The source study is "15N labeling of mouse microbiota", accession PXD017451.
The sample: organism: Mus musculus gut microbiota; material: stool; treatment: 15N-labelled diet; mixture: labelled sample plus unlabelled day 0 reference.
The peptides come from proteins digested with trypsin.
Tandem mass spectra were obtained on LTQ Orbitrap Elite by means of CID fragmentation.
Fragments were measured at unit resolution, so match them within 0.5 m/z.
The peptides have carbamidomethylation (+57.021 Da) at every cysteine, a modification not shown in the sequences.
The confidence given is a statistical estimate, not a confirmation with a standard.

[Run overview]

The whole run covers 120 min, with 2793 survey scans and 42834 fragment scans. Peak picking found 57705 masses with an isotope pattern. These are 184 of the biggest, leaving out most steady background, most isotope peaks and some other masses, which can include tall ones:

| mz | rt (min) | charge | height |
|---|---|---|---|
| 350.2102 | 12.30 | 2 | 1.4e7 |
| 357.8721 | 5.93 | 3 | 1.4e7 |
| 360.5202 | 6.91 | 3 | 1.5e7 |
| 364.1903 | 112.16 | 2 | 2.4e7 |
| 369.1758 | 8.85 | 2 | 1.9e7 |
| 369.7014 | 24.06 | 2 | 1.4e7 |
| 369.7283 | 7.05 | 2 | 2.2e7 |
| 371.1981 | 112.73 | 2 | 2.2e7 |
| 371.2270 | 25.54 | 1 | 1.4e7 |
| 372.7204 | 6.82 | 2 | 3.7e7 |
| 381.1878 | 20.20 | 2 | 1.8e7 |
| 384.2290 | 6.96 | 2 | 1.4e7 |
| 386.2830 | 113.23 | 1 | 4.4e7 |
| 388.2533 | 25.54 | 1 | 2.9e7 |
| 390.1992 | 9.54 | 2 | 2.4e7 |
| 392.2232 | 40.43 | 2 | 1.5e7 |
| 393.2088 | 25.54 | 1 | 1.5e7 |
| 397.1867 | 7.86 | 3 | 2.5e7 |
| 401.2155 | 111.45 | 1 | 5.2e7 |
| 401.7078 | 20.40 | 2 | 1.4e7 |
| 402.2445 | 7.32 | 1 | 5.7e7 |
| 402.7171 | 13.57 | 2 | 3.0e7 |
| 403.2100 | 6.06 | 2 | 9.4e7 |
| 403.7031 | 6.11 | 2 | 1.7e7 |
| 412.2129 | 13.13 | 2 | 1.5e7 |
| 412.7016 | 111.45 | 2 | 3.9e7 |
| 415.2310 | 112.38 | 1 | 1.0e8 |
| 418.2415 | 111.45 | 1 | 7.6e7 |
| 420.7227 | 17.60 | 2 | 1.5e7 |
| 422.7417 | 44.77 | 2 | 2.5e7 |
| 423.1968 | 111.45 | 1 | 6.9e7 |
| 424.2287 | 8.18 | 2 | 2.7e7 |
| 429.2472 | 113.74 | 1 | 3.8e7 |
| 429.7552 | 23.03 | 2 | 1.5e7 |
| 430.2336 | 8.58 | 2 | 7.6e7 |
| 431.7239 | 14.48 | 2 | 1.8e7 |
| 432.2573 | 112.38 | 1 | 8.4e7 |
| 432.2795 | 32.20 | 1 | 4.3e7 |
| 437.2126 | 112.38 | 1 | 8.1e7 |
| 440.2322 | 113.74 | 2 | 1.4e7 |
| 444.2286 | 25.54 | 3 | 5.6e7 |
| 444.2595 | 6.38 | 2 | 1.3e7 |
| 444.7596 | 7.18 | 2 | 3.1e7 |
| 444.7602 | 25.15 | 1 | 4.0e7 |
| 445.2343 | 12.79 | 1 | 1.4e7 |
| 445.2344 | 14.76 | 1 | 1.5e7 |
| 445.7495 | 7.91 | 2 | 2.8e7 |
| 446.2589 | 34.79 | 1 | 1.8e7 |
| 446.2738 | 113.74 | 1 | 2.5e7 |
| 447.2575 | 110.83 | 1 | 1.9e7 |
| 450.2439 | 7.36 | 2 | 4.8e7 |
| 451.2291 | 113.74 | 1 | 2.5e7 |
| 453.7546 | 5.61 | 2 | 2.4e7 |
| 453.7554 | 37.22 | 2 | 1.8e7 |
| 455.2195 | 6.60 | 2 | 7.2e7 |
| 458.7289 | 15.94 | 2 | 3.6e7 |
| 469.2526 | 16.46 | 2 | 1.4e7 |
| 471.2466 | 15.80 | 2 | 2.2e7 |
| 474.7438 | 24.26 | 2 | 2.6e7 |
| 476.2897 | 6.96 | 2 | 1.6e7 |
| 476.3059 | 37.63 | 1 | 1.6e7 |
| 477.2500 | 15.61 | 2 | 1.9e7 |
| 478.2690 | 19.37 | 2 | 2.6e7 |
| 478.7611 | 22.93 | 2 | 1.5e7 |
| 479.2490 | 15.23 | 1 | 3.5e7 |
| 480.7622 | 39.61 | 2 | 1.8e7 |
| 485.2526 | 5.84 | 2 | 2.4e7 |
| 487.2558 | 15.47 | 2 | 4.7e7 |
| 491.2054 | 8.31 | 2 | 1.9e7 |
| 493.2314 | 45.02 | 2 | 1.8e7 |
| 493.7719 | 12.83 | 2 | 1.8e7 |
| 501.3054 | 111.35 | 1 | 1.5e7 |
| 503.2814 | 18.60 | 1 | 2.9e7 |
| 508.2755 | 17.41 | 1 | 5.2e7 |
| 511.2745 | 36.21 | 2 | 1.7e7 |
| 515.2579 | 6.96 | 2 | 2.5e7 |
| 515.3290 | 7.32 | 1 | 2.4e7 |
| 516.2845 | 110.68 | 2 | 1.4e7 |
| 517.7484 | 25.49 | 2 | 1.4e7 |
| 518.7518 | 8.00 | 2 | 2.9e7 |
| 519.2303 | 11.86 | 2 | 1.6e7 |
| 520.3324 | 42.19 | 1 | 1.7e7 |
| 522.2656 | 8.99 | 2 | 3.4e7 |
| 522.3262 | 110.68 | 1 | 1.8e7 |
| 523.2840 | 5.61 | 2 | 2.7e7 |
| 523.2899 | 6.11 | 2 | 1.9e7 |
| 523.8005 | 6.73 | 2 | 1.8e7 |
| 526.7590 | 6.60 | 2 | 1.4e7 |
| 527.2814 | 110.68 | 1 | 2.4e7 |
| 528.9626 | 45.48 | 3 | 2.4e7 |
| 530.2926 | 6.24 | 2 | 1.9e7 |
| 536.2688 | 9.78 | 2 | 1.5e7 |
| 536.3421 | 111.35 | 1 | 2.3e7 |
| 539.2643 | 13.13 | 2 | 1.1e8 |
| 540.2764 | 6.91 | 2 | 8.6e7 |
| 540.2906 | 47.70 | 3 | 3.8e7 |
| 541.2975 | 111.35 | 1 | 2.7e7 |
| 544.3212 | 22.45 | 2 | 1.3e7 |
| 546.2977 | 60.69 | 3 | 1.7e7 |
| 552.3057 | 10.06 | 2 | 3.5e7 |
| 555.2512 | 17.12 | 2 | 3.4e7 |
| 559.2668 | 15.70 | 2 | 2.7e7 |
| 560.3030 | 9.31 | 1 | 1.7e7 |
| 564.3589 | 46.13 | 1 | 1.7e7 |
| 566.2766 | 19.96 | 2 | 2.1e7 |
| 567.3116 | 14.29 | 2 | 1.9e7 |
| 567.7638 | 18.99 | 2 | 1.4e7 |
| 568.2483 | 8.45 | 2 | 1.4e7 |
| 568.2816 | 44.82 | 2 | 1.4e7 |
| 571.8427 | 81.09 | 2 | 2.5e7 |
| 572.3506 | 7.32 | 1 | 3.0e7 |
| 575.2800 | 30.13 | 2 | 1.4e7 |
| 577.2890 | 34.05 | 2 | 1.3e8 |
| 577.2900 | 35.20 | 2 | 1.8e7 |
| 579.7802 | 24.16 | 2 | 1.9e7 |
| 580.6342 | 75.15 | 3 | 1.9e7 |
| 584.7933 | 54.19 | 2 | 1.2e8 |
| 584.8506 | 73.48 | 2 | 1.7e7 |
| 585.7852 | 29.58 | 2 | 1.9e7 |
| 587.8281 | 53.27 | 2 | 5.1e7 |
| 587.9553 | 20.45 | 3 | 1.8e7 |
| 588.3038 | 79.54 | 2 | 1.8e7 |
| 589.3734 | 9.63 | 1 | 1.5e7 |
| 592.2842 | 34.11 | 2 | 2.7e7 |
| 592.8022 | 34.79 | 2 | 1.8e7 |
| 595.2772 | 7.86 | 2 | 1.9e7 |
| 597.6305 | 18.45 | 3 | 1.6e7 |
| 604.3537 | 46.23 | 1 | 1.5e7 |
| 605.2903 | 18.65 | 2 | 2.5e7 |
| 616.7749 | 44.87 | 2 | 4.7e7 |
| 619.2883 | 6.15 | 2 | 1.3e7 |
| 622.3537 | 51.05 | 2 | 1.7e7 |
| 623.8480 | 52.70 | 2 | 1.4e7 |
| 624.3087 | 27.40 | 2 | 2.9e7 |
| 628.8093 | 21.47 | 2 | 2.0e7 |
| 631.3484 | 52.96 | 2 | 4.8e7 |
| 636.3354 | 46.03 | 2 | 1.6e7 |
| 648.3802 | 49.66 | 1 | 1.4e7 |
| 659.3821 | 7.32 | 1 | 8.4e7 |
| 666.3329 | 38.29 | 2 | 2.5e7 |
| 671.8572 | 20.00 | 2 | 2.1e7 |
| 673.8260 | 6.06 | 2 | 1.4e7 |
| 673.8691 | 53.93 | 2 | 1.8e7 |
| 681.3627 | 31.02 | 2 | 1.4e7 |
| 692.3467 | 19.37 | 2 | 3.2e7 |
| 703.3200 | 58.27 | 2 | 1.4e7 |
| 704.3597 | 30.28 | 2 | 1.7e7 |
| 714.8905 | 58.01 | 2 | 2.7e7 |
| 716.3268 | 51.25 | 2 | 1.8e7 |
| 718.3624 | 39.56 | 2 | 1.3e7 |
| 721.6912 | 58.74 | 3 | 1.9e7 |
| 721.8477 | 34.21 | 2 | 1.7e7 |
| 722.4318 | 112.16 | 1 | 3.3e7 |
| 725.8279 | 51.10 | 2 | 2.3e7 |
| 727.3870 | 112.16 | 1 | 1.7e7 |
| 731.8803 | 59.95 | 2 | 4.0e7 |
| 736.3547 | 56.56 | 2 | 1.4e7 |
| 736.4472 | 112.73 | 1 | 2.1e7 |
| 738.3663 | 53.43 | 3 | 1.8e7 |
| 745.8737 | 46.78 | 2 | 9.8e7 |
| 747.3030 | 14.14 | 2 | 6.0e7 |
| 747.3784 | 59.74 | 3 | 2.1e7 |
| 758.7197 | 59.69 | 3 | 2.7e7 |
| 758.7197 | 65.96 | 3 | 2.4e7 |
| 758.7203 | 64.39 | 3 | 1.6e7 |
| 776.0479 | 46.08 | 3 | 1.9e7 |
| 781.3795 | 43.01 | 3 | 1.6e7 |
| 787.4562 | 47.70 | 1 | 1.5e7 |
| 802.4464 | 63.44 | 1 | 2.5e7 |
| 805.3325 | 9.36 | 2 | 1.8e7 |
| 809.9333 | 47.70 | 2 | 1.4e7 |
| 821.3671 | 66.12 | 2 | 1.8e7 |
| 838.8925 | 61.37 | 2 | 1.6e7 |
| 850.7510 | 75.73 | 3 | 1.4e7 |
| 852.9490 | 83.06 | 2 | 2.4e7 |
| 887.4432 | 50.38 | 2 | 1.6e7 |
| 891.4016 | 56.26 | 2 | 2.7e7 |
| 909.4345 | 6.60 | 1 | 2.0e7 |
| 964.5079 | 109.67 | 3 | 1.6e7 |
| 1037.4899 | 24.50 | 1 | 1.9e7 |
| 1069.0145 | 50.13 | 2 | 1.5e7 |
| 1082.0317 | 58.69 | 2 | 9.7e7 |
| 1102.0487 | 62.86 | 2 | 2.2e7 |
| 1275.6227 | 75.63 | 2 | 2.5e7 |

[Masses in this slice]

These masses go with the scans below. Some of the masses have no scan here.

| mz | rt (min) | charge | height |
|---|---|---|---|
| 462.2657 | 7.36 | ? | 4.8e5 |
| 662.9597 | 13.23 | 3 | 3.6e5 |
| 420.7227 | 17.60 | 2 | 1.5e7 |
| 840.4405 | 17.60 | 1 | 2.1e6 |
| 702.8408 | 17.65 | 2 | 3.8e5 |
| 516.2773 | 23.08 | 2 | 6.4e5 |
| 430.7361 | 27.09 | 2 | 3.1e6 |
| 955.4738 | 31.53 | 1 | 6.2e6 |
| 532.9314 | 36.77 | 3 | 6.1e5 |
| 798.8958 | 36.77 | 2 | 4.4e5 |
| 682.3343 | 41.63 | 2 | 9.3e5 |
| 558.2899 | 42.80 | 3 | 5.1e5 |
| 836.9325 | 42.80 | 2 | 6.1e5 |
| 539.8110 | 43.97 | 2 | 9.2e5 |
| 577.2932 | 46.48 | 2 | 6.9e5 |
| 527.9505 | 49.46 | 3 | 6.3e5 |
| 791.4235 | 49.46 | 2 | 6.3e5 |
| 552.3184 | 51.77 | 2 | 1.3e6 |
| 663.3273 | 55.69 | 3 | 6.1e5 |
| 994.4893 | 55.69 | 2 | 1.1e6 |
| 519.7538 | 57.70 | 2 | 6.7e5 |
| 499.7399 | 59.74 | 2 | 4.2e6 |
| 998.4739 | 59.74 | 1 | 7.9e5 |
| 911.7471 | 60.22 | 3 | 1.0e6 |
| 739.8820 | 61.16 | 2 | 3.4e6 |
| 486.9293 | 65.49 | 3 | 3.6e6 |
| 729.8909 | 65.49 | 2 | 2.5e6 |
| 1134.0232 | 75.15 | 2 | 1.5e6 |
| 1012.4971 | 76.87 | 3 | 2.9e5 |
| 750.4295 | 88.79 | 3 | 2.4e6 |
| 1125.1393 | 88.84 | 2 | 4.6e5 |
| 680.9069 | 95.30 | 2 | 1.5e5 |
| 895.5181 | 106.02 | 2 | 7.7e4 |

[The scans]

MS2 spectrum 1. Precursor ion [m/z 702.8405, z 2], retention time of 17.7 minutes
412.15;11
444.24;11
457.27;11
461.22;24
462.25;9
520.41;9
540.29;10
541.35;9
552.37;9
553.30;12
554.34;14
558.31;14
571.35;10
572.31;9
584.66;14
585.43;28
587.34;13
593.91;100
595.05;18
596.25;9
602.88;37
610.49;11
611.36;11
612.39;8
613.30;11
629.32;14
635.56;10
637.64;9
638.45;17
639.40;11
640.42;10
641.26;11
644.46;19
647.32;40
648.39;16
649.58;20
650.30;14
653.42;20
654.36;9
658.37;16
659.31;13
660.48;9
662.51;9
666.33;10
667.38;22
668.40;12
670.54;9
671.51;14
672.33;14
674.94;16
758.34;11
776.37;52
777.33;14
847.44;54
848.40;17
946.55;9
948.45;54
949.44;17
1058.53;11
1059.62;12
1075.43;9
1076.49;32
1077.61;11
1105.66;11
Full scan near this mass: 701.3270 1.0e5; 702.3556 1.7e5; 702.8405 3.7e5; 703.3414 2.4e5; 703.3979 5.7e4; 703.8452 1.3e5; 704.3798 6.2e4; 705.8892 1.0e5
Peak identities:
m/z 461.22: y4+
m/z 647.32: y5+ +W
m/z 776.37: y6+ +E
m/z 847.44: y7+ +A
m/z 948.45: y8+ +T
m/z 1076.49: y9+ +Q
m/z 602.88: y10++ +Q
m/z 653.42: y11++ +T
m/z 457.27: b4+
m/z 558.31: b5+ +T
m/z 629.32: b6+ +A
m/z 758.34: b7+ +E
m/z 1058.53: b9+ +WN
m/z 444.24: y4-NH3+
m/z 593.91: y10-H2O++
m/z 540.29: b5-H2O+
m/z 462.25: y4+ iso1
m/z 648.39: y5+ iso1
m/z 777.33: y6+ iso1
m/z 848.40: y7+ iso1
m/z 949.44: y8+ iso1
m/z 1077.61: y9+ iso1
Candidates:
#1 VTQQTAEWNAEK (99%)

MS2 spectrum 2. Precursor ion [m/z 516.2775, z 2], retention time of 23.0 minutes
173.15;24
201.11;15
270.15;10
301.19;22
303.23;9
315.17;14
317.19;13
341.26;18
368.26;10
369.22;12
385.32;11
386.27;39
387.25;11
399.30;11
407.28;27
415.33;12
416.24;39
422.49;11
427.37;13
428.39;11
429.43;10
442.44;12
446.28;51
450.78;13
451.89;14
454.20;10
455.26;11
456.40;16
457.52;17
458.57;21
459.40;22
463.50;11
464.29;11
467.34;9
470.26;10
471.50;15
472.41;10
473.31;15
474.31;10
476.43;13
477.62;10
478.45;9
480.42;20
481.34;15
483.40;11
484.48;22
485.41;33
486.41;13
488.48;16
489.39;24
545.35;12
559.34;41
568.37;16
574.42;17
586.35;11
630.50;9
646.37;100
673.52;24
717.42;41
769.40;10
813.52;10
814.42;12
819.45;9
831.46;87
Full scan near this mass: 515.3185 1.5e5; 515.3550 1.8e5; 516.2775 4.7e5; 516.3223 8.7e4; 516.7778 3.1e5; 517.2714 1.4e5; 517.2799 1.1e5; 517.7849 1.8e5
Peak identities:
m/z 317.19: y3+ +AAR
m/z 446.28: y4+ +E
m/z 559.34: y5+ +I
m/z 646.37: y6+ +S
m/z 717.42: y7+ +A
m/z 831.46: y8+ +N
m/z 416.24: y8++
m/z 201.11: b2+ +SL
m/z 315.17: b3+ +N
m/z 386.27: b4+ +A
m/z 473.31: b5+ +S
m/z 586.35: b6+ +I
m/z 814.42: y8-NH3+
m/z 368.26: b4-H2O+
m/z 369.22: b4-NH3+
m/z 455.26: b5-H2O+
m/z 568.37: b6-H2O+
m/z 769.40: b8-NH3+
m/z 173.15: a2+
m/z 387.25: b4+ iso1
Candidates:
#1 SLNASIEAAR (99%)

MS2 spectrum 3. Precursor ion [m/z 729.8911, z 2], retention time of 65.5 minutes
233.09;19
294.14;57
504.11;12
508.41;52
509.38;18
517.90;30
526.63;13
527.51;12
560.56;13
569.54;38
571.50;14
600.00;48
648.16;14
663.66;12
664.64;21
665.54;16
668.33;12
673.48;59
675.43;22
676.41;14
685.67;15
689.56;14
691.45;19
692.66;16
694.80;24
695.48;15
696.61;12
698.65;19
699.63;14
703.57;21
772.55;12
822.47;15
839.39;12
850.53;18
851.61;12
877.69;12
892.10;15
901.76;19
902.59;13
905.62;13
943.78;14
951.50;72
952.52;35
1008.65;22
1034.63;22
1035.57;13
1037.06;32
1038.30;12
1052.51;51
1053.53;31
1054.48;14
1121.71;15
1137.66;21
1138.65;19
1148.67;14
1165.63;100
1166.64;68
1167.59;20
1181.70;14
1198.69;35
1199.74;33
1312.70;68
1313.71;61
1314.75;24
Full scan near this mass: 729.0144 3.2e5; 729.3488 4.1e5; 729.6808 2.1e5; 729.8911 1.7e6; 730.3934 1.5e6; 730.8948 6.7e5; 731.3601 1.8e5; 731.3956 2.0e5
Peak identities:
m/z 294.14: y2+ +FK
m/z 508.41: y4+ +TL
m/z 571.50: y9++
m/z 1198.69: y10+ +G
m/z 600.00: y10++
m/z 673.48: y11++ +F
m/z 675.43: b6+
m/z 822.47: b7+ +F
m/z 951.50: b8+ +E
m/z 1052.51: b9+ +T
m/z 1165.63: b10+ +L
m/z 1312.70: b11+ +F
m/z 1034.63: b9-H2O+
m/z 1148.67: b10-NH3+
m/z 1137.66: a10+
m/z 509.38: y4+ iso1
m/z 952.52: b8+ iso1
m/z 1053.53: b9+ iso1
m/z 1166.64: b10+ iso1
m/z 1199.74: y10+ iso1
m/z 1313.71: b11+ iso1
Candidates:
#1 LFGSNRFETLFK (99%)

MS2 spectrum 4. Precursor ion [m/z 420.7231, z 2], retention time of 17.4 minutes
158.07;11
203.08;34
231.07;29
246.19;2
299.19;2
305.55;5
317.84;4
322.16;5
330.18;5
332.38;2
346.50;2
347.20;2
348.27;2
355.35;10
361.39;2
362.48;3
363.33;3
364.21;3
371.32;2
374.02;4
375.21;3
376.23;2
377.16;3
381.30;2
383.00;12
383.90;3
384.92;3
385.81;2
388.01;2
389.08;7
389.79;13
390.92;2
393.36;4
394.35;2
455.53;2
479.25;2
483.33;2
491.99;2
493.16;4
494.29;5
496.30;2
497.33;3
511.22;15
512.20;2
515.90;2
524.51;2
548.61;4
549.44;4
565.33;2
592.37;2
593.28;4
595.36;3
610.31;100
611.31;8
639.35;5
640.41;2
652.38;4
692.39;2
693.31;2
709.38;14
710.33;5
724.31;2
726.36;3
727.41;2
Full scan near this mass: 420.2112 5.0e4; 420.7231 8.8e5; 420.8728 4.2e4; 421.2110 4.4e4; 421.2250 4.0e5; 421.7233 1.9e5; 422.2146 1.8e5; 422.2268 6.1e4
Peak identities:
m/z 246.19: y2+ +NL
m/z 383.00: y3+ +H
m/z 511.22: y4+ +Q
m/z 610.31: y5+ +V
m/z 709.38: y6+ +V
m/z 231.07: b2+ +MV
m/z 330.18: b3+ +V
m/z 595.36: b5+ +QH
m/z 494.29: y4-NH3+
m/z 593.28: y5-NH3+
m/z 203.08: a2+
m/z 355.35: y6++ or b6++
m/z 383.90: y3+ iso1
m/z 512.20: y4+ iso1
m/z 611.31: y5+ iso1
m/z 710.33: y6+ iso1
Candidates:
#1 MVVQHNL (98%)

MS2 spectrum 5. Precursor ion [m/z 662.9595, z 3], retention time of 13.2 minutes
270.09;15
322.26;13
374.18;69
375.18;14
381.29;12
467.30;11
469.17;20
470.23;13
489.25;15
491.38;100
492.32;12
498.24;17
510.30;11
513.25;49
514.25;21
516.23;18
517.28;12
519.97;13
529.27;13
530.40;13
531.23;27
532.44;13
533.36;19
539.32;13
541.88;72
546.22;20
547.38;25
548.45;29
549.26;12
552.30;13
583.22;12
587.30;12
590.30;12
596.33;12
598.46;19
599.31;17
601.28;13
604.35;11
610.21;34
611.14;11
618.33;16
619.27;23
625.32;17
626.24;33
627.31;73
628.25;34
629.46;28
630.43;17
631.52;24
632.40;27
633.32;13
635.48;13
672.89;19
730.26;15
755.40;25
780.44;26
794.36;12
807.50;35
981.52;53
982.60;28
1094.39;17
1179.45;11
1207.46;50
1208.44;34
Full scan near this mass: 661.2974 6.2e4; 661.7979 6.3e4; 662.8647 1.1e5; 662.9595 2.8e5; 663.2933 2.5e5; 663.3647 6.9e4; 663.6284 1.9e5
Peak identities:
m/z 374.18: y3+ +AQR
m/z 489.25: y4+ +D
m/z 546.22: y5+ +G
m/z 322.26: y6++ +P
m/z 780.44: y7+ +H
m/z 730.26: b6+
m/z 1094.39: b9+ +SYN
m/z 1207.46: b10+ +L
m/z 604.35: b10++
m/z 672.89: b11++ +H
m/z 807.50: b14++ +PGD
m/z 529.27: y5-NH3+
m/z 626.24: y6-NH3+
m/z 587.30: y15+++ or a5+
m/z 625.32: y6-H2O+ or y16+++
m/z 375.18: y3+ iso1
m/z 1208.44: b10+ iso1
Candidates:
#1 NNDDRDSYNLHPGDAQR (85%)

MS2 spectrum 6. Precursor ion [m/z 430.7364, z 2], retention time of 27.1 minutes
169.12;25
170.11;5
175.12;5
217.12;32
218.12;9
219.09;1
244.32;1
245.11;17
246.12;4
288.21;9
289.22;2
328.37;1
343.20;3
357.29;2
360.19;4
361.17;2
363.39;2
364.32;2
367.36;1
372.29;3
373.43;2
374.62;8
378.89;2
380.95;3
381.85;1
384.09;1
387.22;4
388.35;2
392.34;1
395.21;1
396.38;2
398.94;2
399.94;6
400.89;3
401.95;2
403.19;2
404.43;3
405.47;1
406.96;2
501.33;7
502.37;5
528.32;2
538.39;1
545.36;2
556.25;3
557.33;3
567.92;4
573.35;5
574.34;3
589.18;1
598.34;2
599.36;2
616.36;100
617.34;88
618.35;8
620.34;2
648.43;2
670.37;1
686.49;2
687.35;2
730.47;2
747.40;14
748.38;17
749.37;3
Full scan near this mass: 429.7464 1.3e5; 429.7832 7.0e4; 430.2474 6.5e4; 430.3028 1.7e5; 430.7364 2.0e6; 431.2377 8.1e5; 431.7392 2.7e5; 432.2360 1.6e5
Peak identities:
m/z 175.12: y1+ +R
m/z 288.21: y2+ +L
m/z 387.22: y3+ +V
m/z 501.33: y4+ +N
m/z 616.36: y5+ +D
m/z 747.40: y6+ +M
m/z 374.62: y6++
m/z 245.11: b2+ +IM
m/z 360.19: b3+ +D
m/z 573.35: b5+ +NV
m/z 686.49: b6+ +L
m/z 599.36: y5-NH3+
m/z 556.25: b5-NH3+
m/z 217.12: a2+
m/z 388.35: y3+ iso1
Candidates:
#1 IMDNVLR (50%)
#2 IMDNVIR (50%)

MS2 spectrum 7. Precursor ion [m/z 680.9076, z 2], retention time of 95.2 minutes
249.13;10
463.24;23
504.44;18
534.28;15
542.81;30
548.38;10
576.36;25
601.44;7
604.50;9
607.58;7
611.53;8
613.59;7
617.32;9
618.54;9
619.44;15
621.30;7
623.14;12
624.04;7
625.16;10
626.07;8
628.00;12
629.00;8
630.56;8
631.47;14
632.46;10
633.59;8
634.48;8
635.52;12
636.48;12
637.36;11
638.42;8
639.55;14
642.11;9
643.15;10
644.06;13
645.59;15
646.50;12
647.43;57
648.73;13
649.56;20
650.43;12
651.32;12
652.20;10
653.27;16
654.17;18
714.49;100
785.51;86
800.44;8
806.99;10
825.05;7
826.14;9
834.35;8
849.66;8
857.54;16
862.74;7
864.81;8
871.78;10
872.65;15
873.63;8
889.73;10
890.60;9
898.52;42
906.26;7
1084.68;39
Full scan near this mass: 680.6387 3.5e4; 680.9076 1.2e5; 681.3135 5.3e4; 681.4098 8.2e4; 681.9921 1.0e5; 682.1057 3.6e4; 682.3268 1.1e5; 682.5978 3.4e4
Peak identities:
m/z 504.44: y4+
m/z 617.32: y5+ +I
m/z 714.49: y6+ +P
m/z 785.51: y7+ +A
m/z 898.52: y8+ +I
m/z 1084.68: y9+ +W
m/z 463.24: b3+ +YIW
m/z 576.36: b4+ +I
m/z 647.43: b5+ +A
m/z 857.54: b7+ +PI
m/z 249.13: a2+
m/z 548.38: a4+
m/z 619.44: a5+
Candidates:
#1 YIWIAPIPFLK (99%)

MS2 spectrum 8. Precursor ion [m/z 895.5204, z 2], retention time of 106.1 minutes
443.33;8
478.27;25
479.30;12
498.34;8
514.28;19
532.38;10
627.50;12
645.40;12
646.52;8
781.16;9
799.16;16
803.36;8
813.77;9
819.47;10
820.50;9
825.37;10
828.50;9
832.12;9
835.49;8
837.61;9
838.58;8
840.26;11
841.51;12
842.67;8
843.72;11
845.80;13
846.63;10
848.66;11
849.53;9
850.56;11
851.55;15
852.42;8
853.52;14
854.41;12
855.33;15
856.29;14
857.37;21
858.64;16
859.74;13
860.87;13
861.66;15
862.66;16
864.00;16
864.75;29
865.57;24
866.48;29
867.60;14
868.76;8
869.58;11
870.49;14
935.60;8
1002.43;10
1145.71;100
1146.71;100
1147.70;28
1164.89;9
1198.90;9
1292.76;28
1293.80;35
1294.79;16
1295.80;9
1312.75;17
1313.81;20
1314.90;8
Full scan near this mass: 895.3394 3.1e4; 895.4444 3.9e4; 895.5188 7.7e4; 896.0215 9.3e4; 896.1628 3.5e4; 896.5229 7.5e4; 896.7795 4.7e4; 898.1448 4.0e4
Peak identities:
m/z 478.27: y4+
m/z 935.60: y8+
m/z 1145.71: y10+ +PI
m/z 1292.76: y11+ +F
m/z 498.34: b5+
m/z 645.40: b6+ +F
m/z 1312.75: b12+
m/z 627.50: b6-H2O+
m/z 837.61: b8-H2O+
Candidates:
#1 IALSLFPIASWLPAYK (90%)

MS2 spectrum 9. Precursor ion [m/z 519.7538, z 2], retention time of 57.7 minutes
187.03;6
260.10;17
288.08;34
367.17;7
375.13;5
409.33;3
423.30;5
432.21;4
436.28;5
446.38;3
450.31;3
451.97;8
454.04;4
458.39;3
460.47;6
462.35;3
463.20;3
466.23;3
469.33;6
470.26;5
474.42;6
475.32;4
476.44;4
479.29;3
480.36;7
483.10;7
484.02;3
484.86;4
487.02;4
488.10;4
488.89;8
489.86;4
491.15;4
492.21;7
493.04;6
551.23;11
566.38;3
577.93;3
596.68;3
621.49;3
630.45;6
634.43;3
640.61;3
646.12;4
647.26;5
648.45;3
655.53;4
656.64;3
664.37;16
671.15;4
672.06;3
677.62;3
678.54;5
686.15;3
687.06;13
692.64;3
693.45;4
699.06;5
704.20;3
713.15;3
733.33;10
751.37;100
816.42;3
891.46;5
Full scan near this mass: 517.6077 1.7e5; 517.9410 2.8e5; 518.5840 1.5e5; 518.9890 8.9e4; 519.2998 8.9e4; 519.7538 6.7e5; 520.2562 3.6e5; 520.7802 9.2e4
Peak identities:
m/z 436.28: y3+ +NFR
m/z 551.23: y4+ +D
m/z 664.37: y5+ +L
m/z 751.37: y6+ +S
m/z 288.08: b2+ +TW
m/z 375.13: b3+ +S
m/z 647.26: y5-NH3+
m/z 733.33: y6-H2O+
m/z 260.10: a2+
m/z 648.45: y5-NH3+ iso1
Candidates:
#1 TWSLDNFR (99%)

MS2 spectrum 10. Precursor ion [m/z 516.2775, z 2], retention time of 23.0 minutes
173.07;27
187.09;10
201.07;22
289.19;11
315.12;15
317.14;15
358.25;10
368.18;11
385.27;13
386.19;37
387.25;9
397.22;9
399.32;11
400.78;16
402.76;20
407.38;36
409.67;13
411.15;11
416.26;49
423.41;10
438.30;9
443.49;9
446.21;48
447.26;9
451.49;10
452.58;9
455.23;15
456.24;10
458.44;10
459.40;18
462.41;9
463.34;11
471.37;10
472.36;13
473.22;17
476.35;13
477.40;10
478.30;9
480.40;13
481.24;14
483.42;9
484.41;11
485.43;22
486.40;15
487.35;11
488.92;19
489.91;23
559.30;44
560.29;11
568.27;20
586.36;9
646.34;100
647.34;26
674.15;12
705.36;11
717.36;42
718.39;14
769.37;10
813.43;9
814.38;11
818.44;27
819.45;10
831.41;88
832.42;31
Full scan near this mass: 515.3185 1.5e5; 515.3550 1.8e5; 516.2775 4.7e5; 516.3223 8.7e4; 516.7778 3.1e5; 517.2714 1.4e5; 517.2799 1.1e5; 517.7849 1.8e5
The same precursor as scan 2 and at about the same time. Shared peaks include that scan's b6+, y3+, y4+, y5+, y6+, y7+, y8+ and y8++.
Peak identities:
m/z 317.14: y3+ +AAR
m/z 446.21: y4+ +E
m/z 559.30: y5+ +I
m/z 646.34: y6+ +S
m/z 717.36: y7+ +A
m/z 831.41: y8+ +N
m/z 416.26: y8++
m/z 201.07: b2+ +SL
m/z 315.12: b3+ +N
m/z 386.19: b4+ +A
m/z 473.22: b5+ +S
m/z 586.36: b6+ +I
m/z 813.43: y8-H2O+
m/z 814.38: y8-NH3+
m/z 368.18: b4-H2O+
m/z 455.23: b5-H2O+
m/z 568.27: b6-H2O+
m/z 769.37: b8-NH3+
m/z 173.07: a2+
m/z 387.25: b4+ iso1
m/z 447.26: y4+ iso1
m/z 560.29: y5+ iso1
m/z 647.34: y6+ iso1
m/z 718.39: y7+ iso1
m/z 832.42: y8+ iso1
Candidates:
#1 SLNASIEAAR (99%)

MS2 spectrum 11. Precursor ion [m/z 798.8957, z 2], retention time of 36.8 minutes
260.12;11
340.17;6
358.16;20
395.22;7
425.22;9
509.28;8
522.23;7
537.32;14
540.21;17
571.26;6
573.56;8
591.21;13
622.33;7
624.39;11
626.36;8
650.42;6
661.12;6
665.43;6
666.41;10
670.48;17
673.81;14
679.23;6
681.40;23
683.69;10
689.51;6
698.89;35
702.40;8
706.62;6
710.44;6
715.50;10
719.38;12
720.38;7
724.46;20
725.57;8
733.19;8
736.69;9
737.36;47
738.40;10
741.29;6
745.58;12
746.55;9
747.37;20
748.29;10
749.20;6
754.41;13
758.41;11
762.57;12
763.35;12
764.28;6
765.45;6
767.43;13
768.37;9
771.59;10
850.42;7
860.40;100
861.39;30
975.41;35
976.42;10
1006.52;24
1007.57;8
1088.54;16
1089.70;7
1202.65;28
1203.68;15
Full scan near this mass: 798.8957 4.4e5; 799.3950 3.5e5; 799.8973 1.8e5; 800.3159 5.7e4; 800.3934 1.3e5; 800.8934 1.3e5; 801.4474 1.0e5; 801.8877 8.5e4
Peak identities:
m/z 591.21: y5+
m/z 747.37: y6+ +R
m/z 860.40: y7+ +L
m/z 975.41: y8+ +D
m/z 1088.54: y9+ +I
m/z 1202.65: y10+ +N
m/z 670.48: y11++ +H
m/z 698.89: y12++ +G
m/z 395.22: b4+
m/z 509.28: b5+ +N
m/z 622.33: b6+ +I
m/z 737.36: b7+ +D
m/z 850.42: b8+ +L
m/z 1006.52: b9+ +R
m/z 673.81: b12++ +PNE
m/z 724.46: b13++ +T
m/z 719.38: b7-H2O+
m/z 738.40: b7+ iso1
m/z 748.29: y6+ iso1
m/z 861.39: y7+ iso1
m/z 976.42: y8+ iso1
m/z 1007.57: b9+ iso1
m/z 1089.70: y9+ iso1
m/z 1203.68: y10+ iso1
Candidates:
#1 TVGHNIDLRPNETM (99%)

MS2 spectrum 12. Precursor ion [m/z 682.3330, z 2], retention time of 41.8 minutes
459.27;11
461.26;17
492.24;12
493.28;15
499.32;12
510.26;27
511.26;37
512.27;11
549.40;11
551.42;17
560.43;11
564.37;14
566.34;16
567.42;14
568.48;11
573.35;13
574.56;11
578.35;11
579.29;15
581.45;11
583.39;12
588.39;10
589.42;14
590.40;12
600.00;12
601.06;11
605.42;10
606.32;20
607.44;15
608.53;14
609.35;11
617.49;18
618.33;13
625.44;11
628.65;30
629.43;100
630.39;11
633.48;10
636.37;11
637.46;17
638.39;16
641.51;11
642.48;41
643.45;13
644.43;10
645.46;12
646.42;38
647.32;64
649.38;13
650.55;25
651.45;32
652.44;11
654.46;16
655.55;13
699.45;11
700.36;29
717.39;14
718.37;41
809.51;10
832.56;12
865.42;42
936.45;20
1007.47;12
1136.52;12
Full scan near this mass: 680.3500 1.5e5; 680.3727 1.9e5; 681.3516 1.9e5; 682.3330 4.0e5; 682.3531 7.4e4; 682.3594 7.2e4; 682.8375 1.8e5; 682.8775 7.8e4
Peak identities:
m/z 461.26: y4+
m/z 647.32: y6+ +GE
m/z 718.37: y7+ +A
m/z 865.42: y8+ +F
m/z 936.45: y9+ +A
m/z 1007.47: y10+ +A
m/z 1136.52: y11+ +Q[+0.9840]
m/z 625.44: y12++ +L
m/z 499.32: b5+
m/z 646.42: b6+ +F
m/z 717.39: b7+ +A
m/z 700.36: b7-NH3+ or y7-H2O+
Candidates:
#1 NLQ[+0.9840]AAFAGESQAR (70%)
#2 N[+0.9840]LQAAFAGESQAR (30%)

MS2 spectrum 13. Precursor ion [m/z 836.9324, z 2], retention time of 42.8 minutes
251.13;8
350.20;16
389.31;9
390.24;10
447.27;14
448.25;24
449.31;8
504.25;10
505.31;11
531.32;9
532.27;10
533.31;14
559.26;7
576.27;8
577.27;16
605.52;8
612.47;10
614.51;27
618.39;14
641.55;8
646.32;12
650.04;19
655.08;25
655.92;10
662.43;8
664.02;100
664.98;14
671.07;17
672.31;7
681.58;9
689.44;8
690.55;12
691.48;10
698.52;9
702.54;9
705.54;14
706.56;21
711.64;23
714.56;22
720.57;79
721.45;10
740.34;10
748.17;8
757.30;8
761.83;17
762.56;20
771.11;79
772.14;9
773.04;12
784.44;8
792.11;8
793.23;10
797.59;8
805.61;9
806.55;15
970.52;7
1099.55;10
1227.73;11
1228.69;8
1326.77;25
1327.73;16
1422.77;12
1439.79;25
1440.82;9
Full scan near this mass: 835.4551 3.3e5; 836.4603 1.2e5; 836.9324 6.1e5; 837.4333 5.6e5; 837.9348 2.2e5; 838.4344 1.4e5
Peak identities:
m/z 531.32: y9++
m/z 662.43: y11++ +FD
m/z 1422.77: y12+ +V
m/z 251.13: b2+ +IH
m/z 350.20: b3+ +V
m/z 612.47: b5+ +FD
m/z 740.34: b6+ +K
m/z 970.52: b8+ +ET
m/z 1099.55: b9+ +E
m/z 1227.73: b10+ +Q
m/z 614.51: b10++
m/z 1326.77: b11+ +V
m/z 664.02: b11++
m/z 1439.79: b12+ +I
m/z 720.57: b12++
m/z 771.11: b13++ +T
m/z 605.52: b10-H2O++
m/z 1228.69: b10+ iso1
m/z 1327.73: b11+ iso1
m/z 1440.82: b12+ iso1
Candidates:
#1 IHVFDKETEQVITN (99%)

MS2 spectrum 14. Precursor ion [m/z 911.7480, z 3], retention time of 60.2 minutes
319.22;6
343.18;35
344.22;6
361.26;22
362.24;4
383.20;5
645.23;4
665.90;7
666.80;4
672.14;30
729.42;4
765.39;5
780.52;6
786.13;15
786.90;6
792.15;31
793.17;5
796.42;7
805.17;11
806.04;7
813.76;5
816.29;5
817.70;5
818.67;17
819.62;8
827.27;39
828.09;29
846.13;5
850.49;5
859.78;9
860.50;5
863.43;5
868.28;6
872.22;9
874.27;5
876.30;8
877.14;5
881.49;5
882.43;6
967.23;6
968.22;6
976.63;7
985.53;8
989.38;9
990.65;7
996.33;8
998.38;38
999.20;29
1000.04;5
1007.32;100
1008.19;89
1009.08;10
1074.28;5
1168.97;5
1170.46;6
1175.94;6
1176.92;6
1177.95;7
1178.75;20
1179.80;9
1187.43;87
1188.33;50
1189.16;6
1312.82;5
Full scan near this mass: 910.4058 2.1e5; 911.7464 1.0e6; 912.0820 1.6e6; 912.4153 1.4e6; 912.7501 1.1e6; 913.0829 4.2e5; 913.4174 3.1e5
Peak identities: none
Candidates: unidentified

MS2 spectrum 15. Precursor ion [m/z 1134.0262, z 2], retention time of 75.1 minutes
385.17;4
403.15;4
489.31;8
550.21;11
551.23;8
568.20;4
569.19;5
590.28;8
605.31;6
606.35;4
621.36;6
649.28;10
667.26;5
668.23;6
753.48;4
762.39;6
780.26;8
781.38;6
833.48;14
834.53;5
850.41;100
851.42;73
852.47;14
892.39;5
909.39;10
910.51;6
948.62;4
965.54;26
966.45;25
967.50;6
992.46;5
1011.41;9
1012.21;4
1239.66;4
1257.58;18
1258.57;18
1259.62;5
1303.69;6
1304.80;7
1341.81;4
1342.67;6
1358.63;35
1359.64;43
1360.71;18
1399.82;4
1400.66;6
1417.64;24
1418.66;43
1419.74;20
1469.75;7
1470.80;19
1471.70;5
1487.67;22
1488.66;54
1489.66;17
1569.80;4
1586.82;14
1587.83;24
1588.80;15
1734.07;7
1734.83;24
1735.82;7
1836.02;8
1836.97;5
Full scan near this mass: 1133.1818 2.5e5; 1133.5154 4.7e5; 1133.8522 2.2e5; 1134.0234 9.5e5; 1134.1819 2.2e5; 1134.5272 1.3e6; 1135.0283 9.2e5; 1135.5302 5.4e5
Peak identities:
m/z 489.31: y4+
m/z 590.28: y5+ +T
m/z 753.48: y6+ +Y
m/z 850.41: y7+ +P
m/z 965.54: y8+ +D
m/z 1257.58: y10+ +EY
m/z 1358.63: y11+ +T
m/z 1487.67: y12+ +E
m/z 1586.82: y13+ +V
m/z 780.26: b7+
m/z 909.39: b8+ +E
m/z 1417.64: b12+
m/z 833.48: y7-NH3+
m/z 1239.66: y10-H2O+
m/z 1469.75: y12-H2O+
m/z 1569.80: y13-NH3+
m/z 762.39: b7-H2O+
m/z 892.39: b8-NH3+
m/z 992.46: b9-H2O+
m/z 1400.66: b12-NH3+
m/z 834.53: y7-NH3+ iso1
m/z 910.51: b8+ iso1
Candidates:
#1 IN[+0.9840]GFTFVETEYDPYTNEVK (70%)

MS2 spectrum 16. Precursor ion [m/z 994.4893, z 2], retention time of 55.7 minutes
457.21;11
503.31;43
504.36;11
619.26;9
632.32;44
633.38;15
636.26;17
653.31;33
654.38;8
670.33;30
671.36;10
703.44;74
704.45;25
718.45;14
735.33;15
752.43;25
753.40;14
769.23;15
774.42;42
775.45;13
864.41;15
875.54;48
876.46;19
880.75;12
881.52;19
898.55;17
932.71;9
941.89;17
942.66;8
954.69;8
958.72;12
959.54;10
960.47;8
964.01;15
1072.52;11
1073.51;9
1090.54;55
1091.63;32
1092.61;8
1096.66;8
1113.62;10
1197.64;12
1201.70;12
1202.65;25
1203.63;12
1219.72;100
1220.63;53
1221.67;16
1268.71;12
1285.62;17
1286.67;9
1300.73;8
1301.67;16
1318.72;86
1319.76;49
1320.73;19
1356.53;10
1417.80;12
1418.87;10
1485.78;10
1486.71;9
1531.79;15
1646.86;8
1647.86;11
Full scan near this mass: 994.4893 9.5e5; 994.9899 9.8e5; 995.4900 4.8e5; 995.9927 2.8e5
Peak identities:
m/z 503.31: y4+
m/z 632.32: y5+ +E
m/z 703.44: y6+ +A
m/z 774.42: y7+ +A
m/z 875.54: y8+ +T
m/z 1090.54: y10+ +NT
m/z 1219.72: y11+ +E
m/z 1318.72: y12+ +V
m/z 1417.80: y13+ +V
m/z 1531.79: y14+ +N
m/z 1646.86: y15+ +D
m/z 880.75: y16++ +L
m/z 457.21: b4+
m/z 670.33: b6+ +NV
m/z 898.55: b8+ +VE
m/z 1113.62: b10+ +NT
m/z 1285.62: b12+ +TA
m/z 1356.53: b13+ +A
m/z 1485.78: b14+ +E
m/z 1072.52: y10-H2O+
m/z 1301.67: y12-NH3+
m/z 653.31: b6-NH3+
m/z 752.43: b7-NH3+
m/z 881.52: b8-NH3+
m/z 1197.64: b11-NH3+
m/z 504.36: y4+ iso1
m/z 633.38: y5+ iso1
m/z 654.38: b6-NH3+ iso1
m/z 671.36: b6+ iso1
m/z 704.45: y6+ iso1
m/z 753.40: b7-NH3+ iso1
m/z 775.45: y7+ iso1
m/z 876.46: y8+ iso1
m/z 1091.63: y10+ iso1
m/z 1220.63: y11+ iso1
m/z 1286.67: b12+ iso1
m/z 1319.76: y12+ iso1
m/z 1418.87: y13+ iso1
m/z 1486.71: b14+ iso1
Candidates:
#1 NNLDNVVENTTAAESQIR (99%)

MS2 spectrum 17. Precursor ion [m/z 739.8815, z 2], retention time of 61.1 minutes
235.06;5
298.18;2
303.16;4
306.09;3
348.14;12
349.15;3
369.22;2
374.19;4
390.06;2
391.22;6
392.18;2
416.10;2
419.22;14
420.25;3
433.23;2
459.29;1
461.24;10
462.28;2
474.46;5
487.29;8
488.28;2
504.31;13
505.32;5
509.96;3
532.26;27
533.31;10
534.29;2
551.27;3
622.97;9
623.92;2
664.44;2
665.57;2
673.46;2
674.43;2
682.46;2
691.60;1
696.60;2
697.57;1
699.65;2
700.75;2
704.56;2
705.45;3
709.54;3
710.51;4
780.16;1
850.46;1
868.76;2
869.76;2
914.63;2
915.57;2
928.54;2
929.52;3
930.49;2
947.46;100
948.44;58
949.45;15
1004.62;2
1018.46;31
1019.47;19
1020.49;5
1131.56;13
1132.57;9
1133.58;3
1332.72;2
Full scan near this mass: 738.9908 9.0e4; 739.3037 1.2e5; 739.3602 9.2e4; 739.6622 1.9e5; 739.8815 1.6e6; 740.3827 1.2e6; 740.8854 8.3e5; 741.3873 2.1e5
Peak identities:
m/z 551.27: y5+
m/z 664.44: y6+ +L
m/z 947.46: y9+ +PQ[+0.9840]G
m/z 1018.46: y10+ +A
m/z 509.96: y10++
m/z 1131.56: y11+ +I
m/z 622.97: y12++ +I
m/z 235.06: b2+ +AY
m/z 348.14: b3+ +I
m/z 461.24: b4+ +I
m/z 532.26: b5+ +A
m/z 928.54: b9+
m/z 929.52: y9-H2O+
m/z 504.31: a5+
m/z 462.28: b4+ iso1
m/z 533.31: b5+ iso1
m/z 948.44: y9+ iso1
m/z 1019.47: y10+ iso1
m/z 1132.57: y11+ iso1
Candidates:
#1 AYIIAPQ[+0.9840]GLTDGMK (95%)

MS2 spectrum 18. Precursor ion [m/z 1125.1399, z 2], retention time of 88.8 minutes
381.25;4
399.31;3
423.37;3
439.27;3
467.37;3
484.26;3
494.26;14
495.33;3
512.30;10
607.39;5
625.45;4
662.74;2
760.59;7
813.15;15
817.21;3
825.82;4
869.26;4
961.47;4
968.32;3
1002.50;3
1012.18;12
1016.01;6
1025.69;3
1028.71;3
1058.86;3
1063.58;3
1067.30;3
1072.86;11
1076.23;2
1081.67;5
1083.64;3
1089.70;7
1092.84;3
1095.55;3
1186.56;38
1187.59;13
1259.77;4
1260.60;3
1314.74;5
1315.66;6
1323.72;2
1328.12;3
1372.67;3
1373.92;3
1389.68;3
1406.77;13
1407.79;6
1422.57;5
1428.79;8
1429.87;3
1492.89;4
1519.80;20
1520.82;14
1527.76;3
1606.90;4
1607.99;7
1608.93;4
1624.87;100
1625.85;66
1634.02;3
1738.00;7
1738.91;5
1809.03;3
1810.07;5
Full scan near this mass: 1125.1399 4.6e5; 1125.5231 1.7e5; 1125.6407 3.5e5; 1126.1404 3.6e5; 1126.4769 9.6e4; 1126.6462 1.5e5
Peak identities:
m/z 1089.70: y9+
m/z 1186.56: y10+ +P
m/z 1314.74: y11+ +K
m/z 1428.79: y12+ +N
m/z 1527.76: y13+ +V
m/z 1624.87: y14+ +P
m/z 813.15: y14++
m/z 1738.00: y15+ +I
m/z 1809.03: y16+ +A
m/z 1012.18: y18++ +TL
m/z 512.30: b5+
m/z 625.45: b6+ +I
m/z 1373.92: b13+
m/z 1072.86: b19++
m/z 1606.90: y14-H2O+
m/z 423.37: b4-H2O+
m/z 494.26: b5-H2O+
m/z 607.39: b6-H2O+
m/z 1187.59: y10+ iso1
m/z 1429.87: y12+ iso1
m/z 1625.85: y14+ iso1
m/z 1738.91: y15+ iso1
Candidates:
#1 LITLAIPVNKPGRFESFFLS (99%)

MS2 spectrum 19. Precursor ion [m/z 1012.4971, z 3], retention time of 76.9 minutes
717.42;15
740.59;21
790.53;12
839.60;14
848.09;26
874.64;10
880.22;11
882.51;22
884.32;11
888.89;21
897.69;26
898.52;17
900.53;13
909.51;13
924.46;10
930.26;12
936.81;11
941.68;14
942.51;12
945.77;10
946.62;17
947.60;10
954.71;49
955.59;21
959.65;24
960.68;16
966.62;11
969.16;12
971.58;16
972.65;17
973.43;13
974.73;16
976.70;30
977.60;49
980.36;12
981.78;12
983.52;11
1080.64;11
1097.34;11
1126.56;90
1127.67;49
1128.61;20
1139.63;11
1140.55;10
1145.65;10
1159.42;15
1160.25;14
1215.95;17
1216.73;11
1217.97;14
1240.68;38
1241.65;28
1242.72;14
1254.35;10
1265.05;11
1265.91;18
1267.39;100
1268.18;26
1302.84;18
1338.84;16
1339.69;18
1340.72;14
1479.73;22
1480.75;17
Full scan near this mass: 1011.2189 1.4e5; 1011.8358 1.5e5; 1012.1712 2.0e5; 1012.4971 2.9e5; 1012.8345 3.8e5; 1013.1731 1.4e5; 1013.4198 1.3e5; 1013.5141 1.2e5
Peak identities:
m/z 882.51: y8+
m/z 1126.56: y10+ +PF
m/z 1265.91: y23++
m/z 717.42: b6+
m/z 1080.64: b9+ +TFD
m/z 897.69: b16++
m/z 954.71: b17++ +N[+0.9840]
m/z 790.53: b14++ or a7+
m/z 1127.67: y10+ iso1
Candidates:
#1 DNKFVLTFDKDANADVN[+0.9840]PFSTTEFVAK with an M+1 precursor (50%)
#2 DNKFVLTFDKDANADVNPFSTTEFVAK with an M+2 precursor (20%)
#3 DNKFVLTFDKDAN[+0.9840]ADVNPFSTTEFVAK with an M+1 precursor (15%)

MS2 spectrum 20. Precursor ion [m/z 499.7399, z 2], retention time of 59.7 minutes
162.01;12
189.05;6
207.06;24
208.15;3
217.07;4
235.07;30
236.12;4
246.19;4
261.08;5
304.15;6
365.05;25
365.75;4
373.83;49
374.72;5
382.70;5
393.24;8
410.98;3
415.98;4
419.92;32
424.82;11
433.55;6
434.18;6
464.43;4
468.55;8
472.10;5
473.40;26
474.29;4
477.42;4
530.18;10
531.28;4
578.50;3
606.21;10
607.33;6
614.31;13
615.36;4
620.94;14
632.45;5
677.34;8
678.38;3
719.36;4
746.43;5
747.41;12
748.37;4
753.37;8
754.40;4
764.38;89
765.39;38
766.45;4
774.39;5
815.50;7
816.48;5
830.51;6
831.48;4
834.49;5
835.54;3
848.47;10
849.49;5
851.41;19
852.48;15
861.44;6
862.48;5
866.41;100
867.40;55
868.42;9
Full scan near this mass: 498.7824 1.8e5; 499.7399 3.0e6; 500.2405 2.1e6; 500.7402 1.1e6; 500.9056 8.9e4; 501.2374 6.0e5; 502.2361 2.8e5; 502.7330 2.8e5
Peak identities:
m/z 246.19: y2+ +LN
m/z 393.24: y3+ +F
m/z 530.18: y4+ +H
m/z 677.34: y5+ +F
m/z 764.38: y6+ +S
m/z 382.70: y6++
m/z 851.41: y7+ +S
m/z 235.07: b2+ +FS
m/z 606.21: b5+ +SFH
m/z 753.37: b6+ +F
m/z 866.41: b7+ +L
m/z 746.43: y6-H2O+
m/z 747.41: y6-NH3+
m/z 373.83: y6-H2O++
m/z 217.07: b2-H2O+
m/z 304.15: b3-H2O+
m/z 848.47: b7-H2O+
m/z 207.06: a2+
m/z 531.28: y4+ iso1
m/z 678.38: y5+ iso1
m/z 748.37: y6-NH3+ iso1
m/z 754.40: b6+ iso1
m/z 765.39: y6+ iso1
m/z 849.49: b7-H2O+ iso1
m/z 867.40: b7+ iso1
Candidates:
#1 FSSFHFLN (99%)

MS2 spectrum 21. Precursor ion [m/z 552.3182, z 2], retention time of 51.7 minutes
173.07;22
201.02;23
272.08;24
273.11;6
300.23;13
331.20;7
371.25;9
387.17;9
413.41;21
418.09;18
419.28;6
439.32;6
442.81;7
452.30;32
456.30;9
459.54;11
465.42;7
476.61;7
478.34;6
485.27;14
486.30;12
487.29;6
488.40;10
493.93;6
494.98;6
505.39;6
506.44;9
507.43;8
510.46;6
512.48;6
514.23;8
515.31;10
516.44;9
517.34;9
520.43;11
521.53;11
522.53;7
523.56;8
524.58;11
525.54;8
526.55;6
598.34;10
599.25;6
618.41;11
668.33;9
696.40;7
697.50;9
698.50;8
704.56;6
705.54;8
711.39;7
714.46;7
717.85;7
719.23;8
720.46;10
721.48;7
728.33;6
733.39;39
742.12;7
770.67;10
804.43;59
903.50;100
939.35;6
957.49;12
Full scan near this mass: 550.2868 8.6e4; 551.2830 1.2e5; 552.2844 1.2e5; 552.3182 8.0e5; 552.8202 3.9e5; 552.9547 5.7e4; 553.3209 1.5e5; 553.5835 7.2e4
Peak identities:
m/z 331.20: y3+ +AIK
m/z 618.41: y6+ +SLS
m/z 733.39: y7+ +D
m/z 804.43: y8+ +A
m/z 903.50: y9+ +V
m/z 452.30: y9++
m/z 201.02: b2+ +SI
m/z 300.23: b3+ +V
m/z 371.25: b4+ +A
m/z 957.49: b10+
m/z 514.23: y5-NH3+
m/z 668.33: b7-H2O+
m/z 173.07: a2+
m/z 272.08: a3+
Candidates:
#1 SIVADSLSAIK (98%)

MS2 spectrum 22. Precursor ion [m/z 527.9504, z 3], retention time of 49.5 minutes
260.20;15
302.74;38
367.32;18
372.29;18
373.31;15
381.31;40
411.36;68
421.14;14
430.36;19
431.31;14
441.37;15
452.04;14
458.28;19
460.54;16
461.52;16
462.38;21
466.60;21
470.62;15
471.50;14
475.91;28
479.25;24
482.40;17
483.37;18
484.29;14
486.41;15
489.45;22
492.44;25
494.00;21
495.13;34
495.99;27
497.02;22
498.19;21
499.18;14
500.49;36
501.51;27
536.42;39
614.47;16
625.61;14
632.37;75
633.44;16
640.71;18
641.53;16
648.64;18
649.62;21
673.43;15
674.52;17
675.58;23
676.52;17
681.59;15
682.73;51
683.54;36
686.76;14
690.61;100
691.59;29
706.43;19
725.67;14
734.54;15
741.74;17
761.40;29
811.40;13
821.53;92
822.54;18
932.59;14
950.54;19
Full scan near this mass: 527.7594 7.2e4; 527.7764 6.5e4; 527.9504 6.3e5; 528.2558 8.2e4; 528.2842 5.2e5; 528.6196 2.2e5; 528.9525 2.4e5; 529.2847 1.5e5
Peak identities:
m/z 260.20: y2+ +IK
m/z 373.31: y3+ +I
m/z 536.42: y4+ +Y
m/z 649.62: y5+ +L
m/z 706.43: y6+ +G
m/z 821.53: y7+ +N[+0.9840]
m/z 411.36: y7++
m/z 950.54: y8+ +E
m/z 475.91: y8++
m/z 690.61: y12++
m/z 632.37: b6+
m/z 761.40: b7+ +E
m/z 381.31: b7++
m/z 633.44: b6+ iso1
m/z 822.54: y7+ iso1
Candidates:
#1 SDKTSLEN[+0.9840]GLYIIK (98%)

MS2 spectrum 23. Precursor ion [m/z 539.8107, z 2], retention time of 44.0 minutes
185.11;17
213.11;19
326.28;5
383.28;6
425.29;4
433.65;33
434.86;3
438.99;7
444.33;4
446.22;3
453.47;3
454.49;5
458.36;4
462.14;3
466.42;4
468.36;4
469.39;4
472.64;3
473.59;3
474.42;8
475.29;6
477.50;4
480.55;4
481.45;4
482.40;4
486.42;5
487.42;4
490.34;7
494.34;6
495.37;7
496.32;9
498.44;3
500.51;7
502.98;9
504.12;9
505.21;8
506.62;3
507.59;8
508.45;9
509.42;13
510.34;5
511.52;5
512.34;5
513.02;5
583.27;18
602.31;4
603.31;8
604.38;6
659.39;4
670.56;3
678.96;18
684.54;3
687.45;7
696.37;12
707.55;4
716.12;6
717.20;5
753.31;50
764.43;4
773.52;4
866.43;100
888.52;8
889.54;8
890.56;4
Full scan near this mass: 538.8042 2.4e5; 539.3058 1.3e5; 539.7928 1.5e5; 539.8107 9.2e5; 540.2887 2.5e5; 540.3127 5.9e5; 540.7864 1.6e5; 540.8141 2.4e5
Peak identities:
m/z 583.27: y5+
m/z 696.37: y6+ +L
m/z 753.31: y7+ +G
m/z 866.43: y8+ +I
m/z 433.65: y8++
m/z 213.11: b2+ +VI
m/z 326.28: b3+ +I
m/z 383.28: b4+ +G
m/z 496.32: b5+ +L
m/z 659.39: b6+ +Y
m/z 185.11: a2+
m/z 468.36: a5+
Candidates:
#1 VIIGLYEGSK (99%)

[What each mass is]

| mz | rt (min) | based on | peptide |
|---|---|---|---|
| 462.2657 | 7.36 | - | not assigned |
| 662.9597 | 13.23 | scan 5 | NNDDRDSYNLHPGDAQR |
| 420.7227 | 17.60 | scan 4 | MVVQHNL |
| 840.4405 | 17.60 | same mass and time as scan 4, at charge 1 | MVVQHNL |
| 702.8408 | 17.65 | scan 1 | VTQQTAEWNAEK |
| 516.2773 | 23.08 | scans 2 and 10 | SLNASIEAAR |
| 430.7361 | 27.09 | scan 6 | IMDNVLR (I or L uncertain) |
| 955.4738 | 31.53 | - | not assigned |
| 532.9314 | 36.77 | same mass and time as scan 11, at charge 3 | TVGHNIDLRPNETM |
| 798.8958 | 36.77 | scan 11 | TVGHNIDLRPNETM |
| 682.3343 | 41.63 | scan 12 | NLQ[+0.9840]AAFAGESQAR (site uncertain) |
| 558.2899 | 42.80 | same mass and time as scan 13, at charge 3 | IHVFDKETEQVITN |
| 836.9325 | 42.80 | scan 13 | IHVFDKETEQVITN |
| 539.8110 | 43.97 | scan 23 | VIIGLYEGSK |
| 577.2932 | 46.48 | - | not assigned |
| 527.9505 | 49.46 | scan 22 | SDKTSLEN[+0.9840]GLYIIK |
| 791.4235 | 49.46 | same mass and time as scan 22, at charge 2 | SDKTSLEN[+0.9840]GLYIIK |
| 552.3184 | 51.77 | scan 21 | SIVADSLSAIK |
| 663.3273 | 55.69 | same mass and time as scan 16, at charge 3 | NNLDNVVENTTAAESQIR |
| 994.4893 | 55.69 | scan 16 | NNLDNVVENTTAAESQIR |
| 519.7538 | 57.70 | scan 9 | TWSLDNFR |
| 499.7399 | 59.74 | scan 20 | FSSFHFLN |
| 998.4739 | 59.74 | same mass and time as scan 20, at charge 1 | FSSFHFLN |
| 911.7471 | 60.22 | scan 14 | not assigned |
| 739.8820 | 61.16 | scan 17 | AYIIAPQ[+0.9840]GLTDGMK |
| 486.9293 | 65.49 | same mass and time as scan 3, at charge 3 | LFGSNRFETLFK |
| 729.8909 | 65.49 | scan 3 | LFGSNRFETLFK |
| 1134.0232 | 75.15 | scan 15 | IN[+0.9840]GFTFVETEYDPYTNEVK (uncertain) |
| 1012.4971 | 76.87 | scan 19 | DNKFVLTFDKDANADVN[+0.9840]PFSTTEFVAK with an M+1 precursor (uncertain) |
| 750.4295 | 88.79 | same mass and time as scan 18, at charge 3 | LITLAIPVNKPGRFESFFLS |
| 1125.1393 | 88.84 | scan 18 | LITLAIPVNKPGRFESFFLS |
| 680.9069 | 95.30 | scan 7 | YIWIAPIPFLK |
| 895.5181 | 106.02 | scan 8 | IALSLFPIASWLPAYK |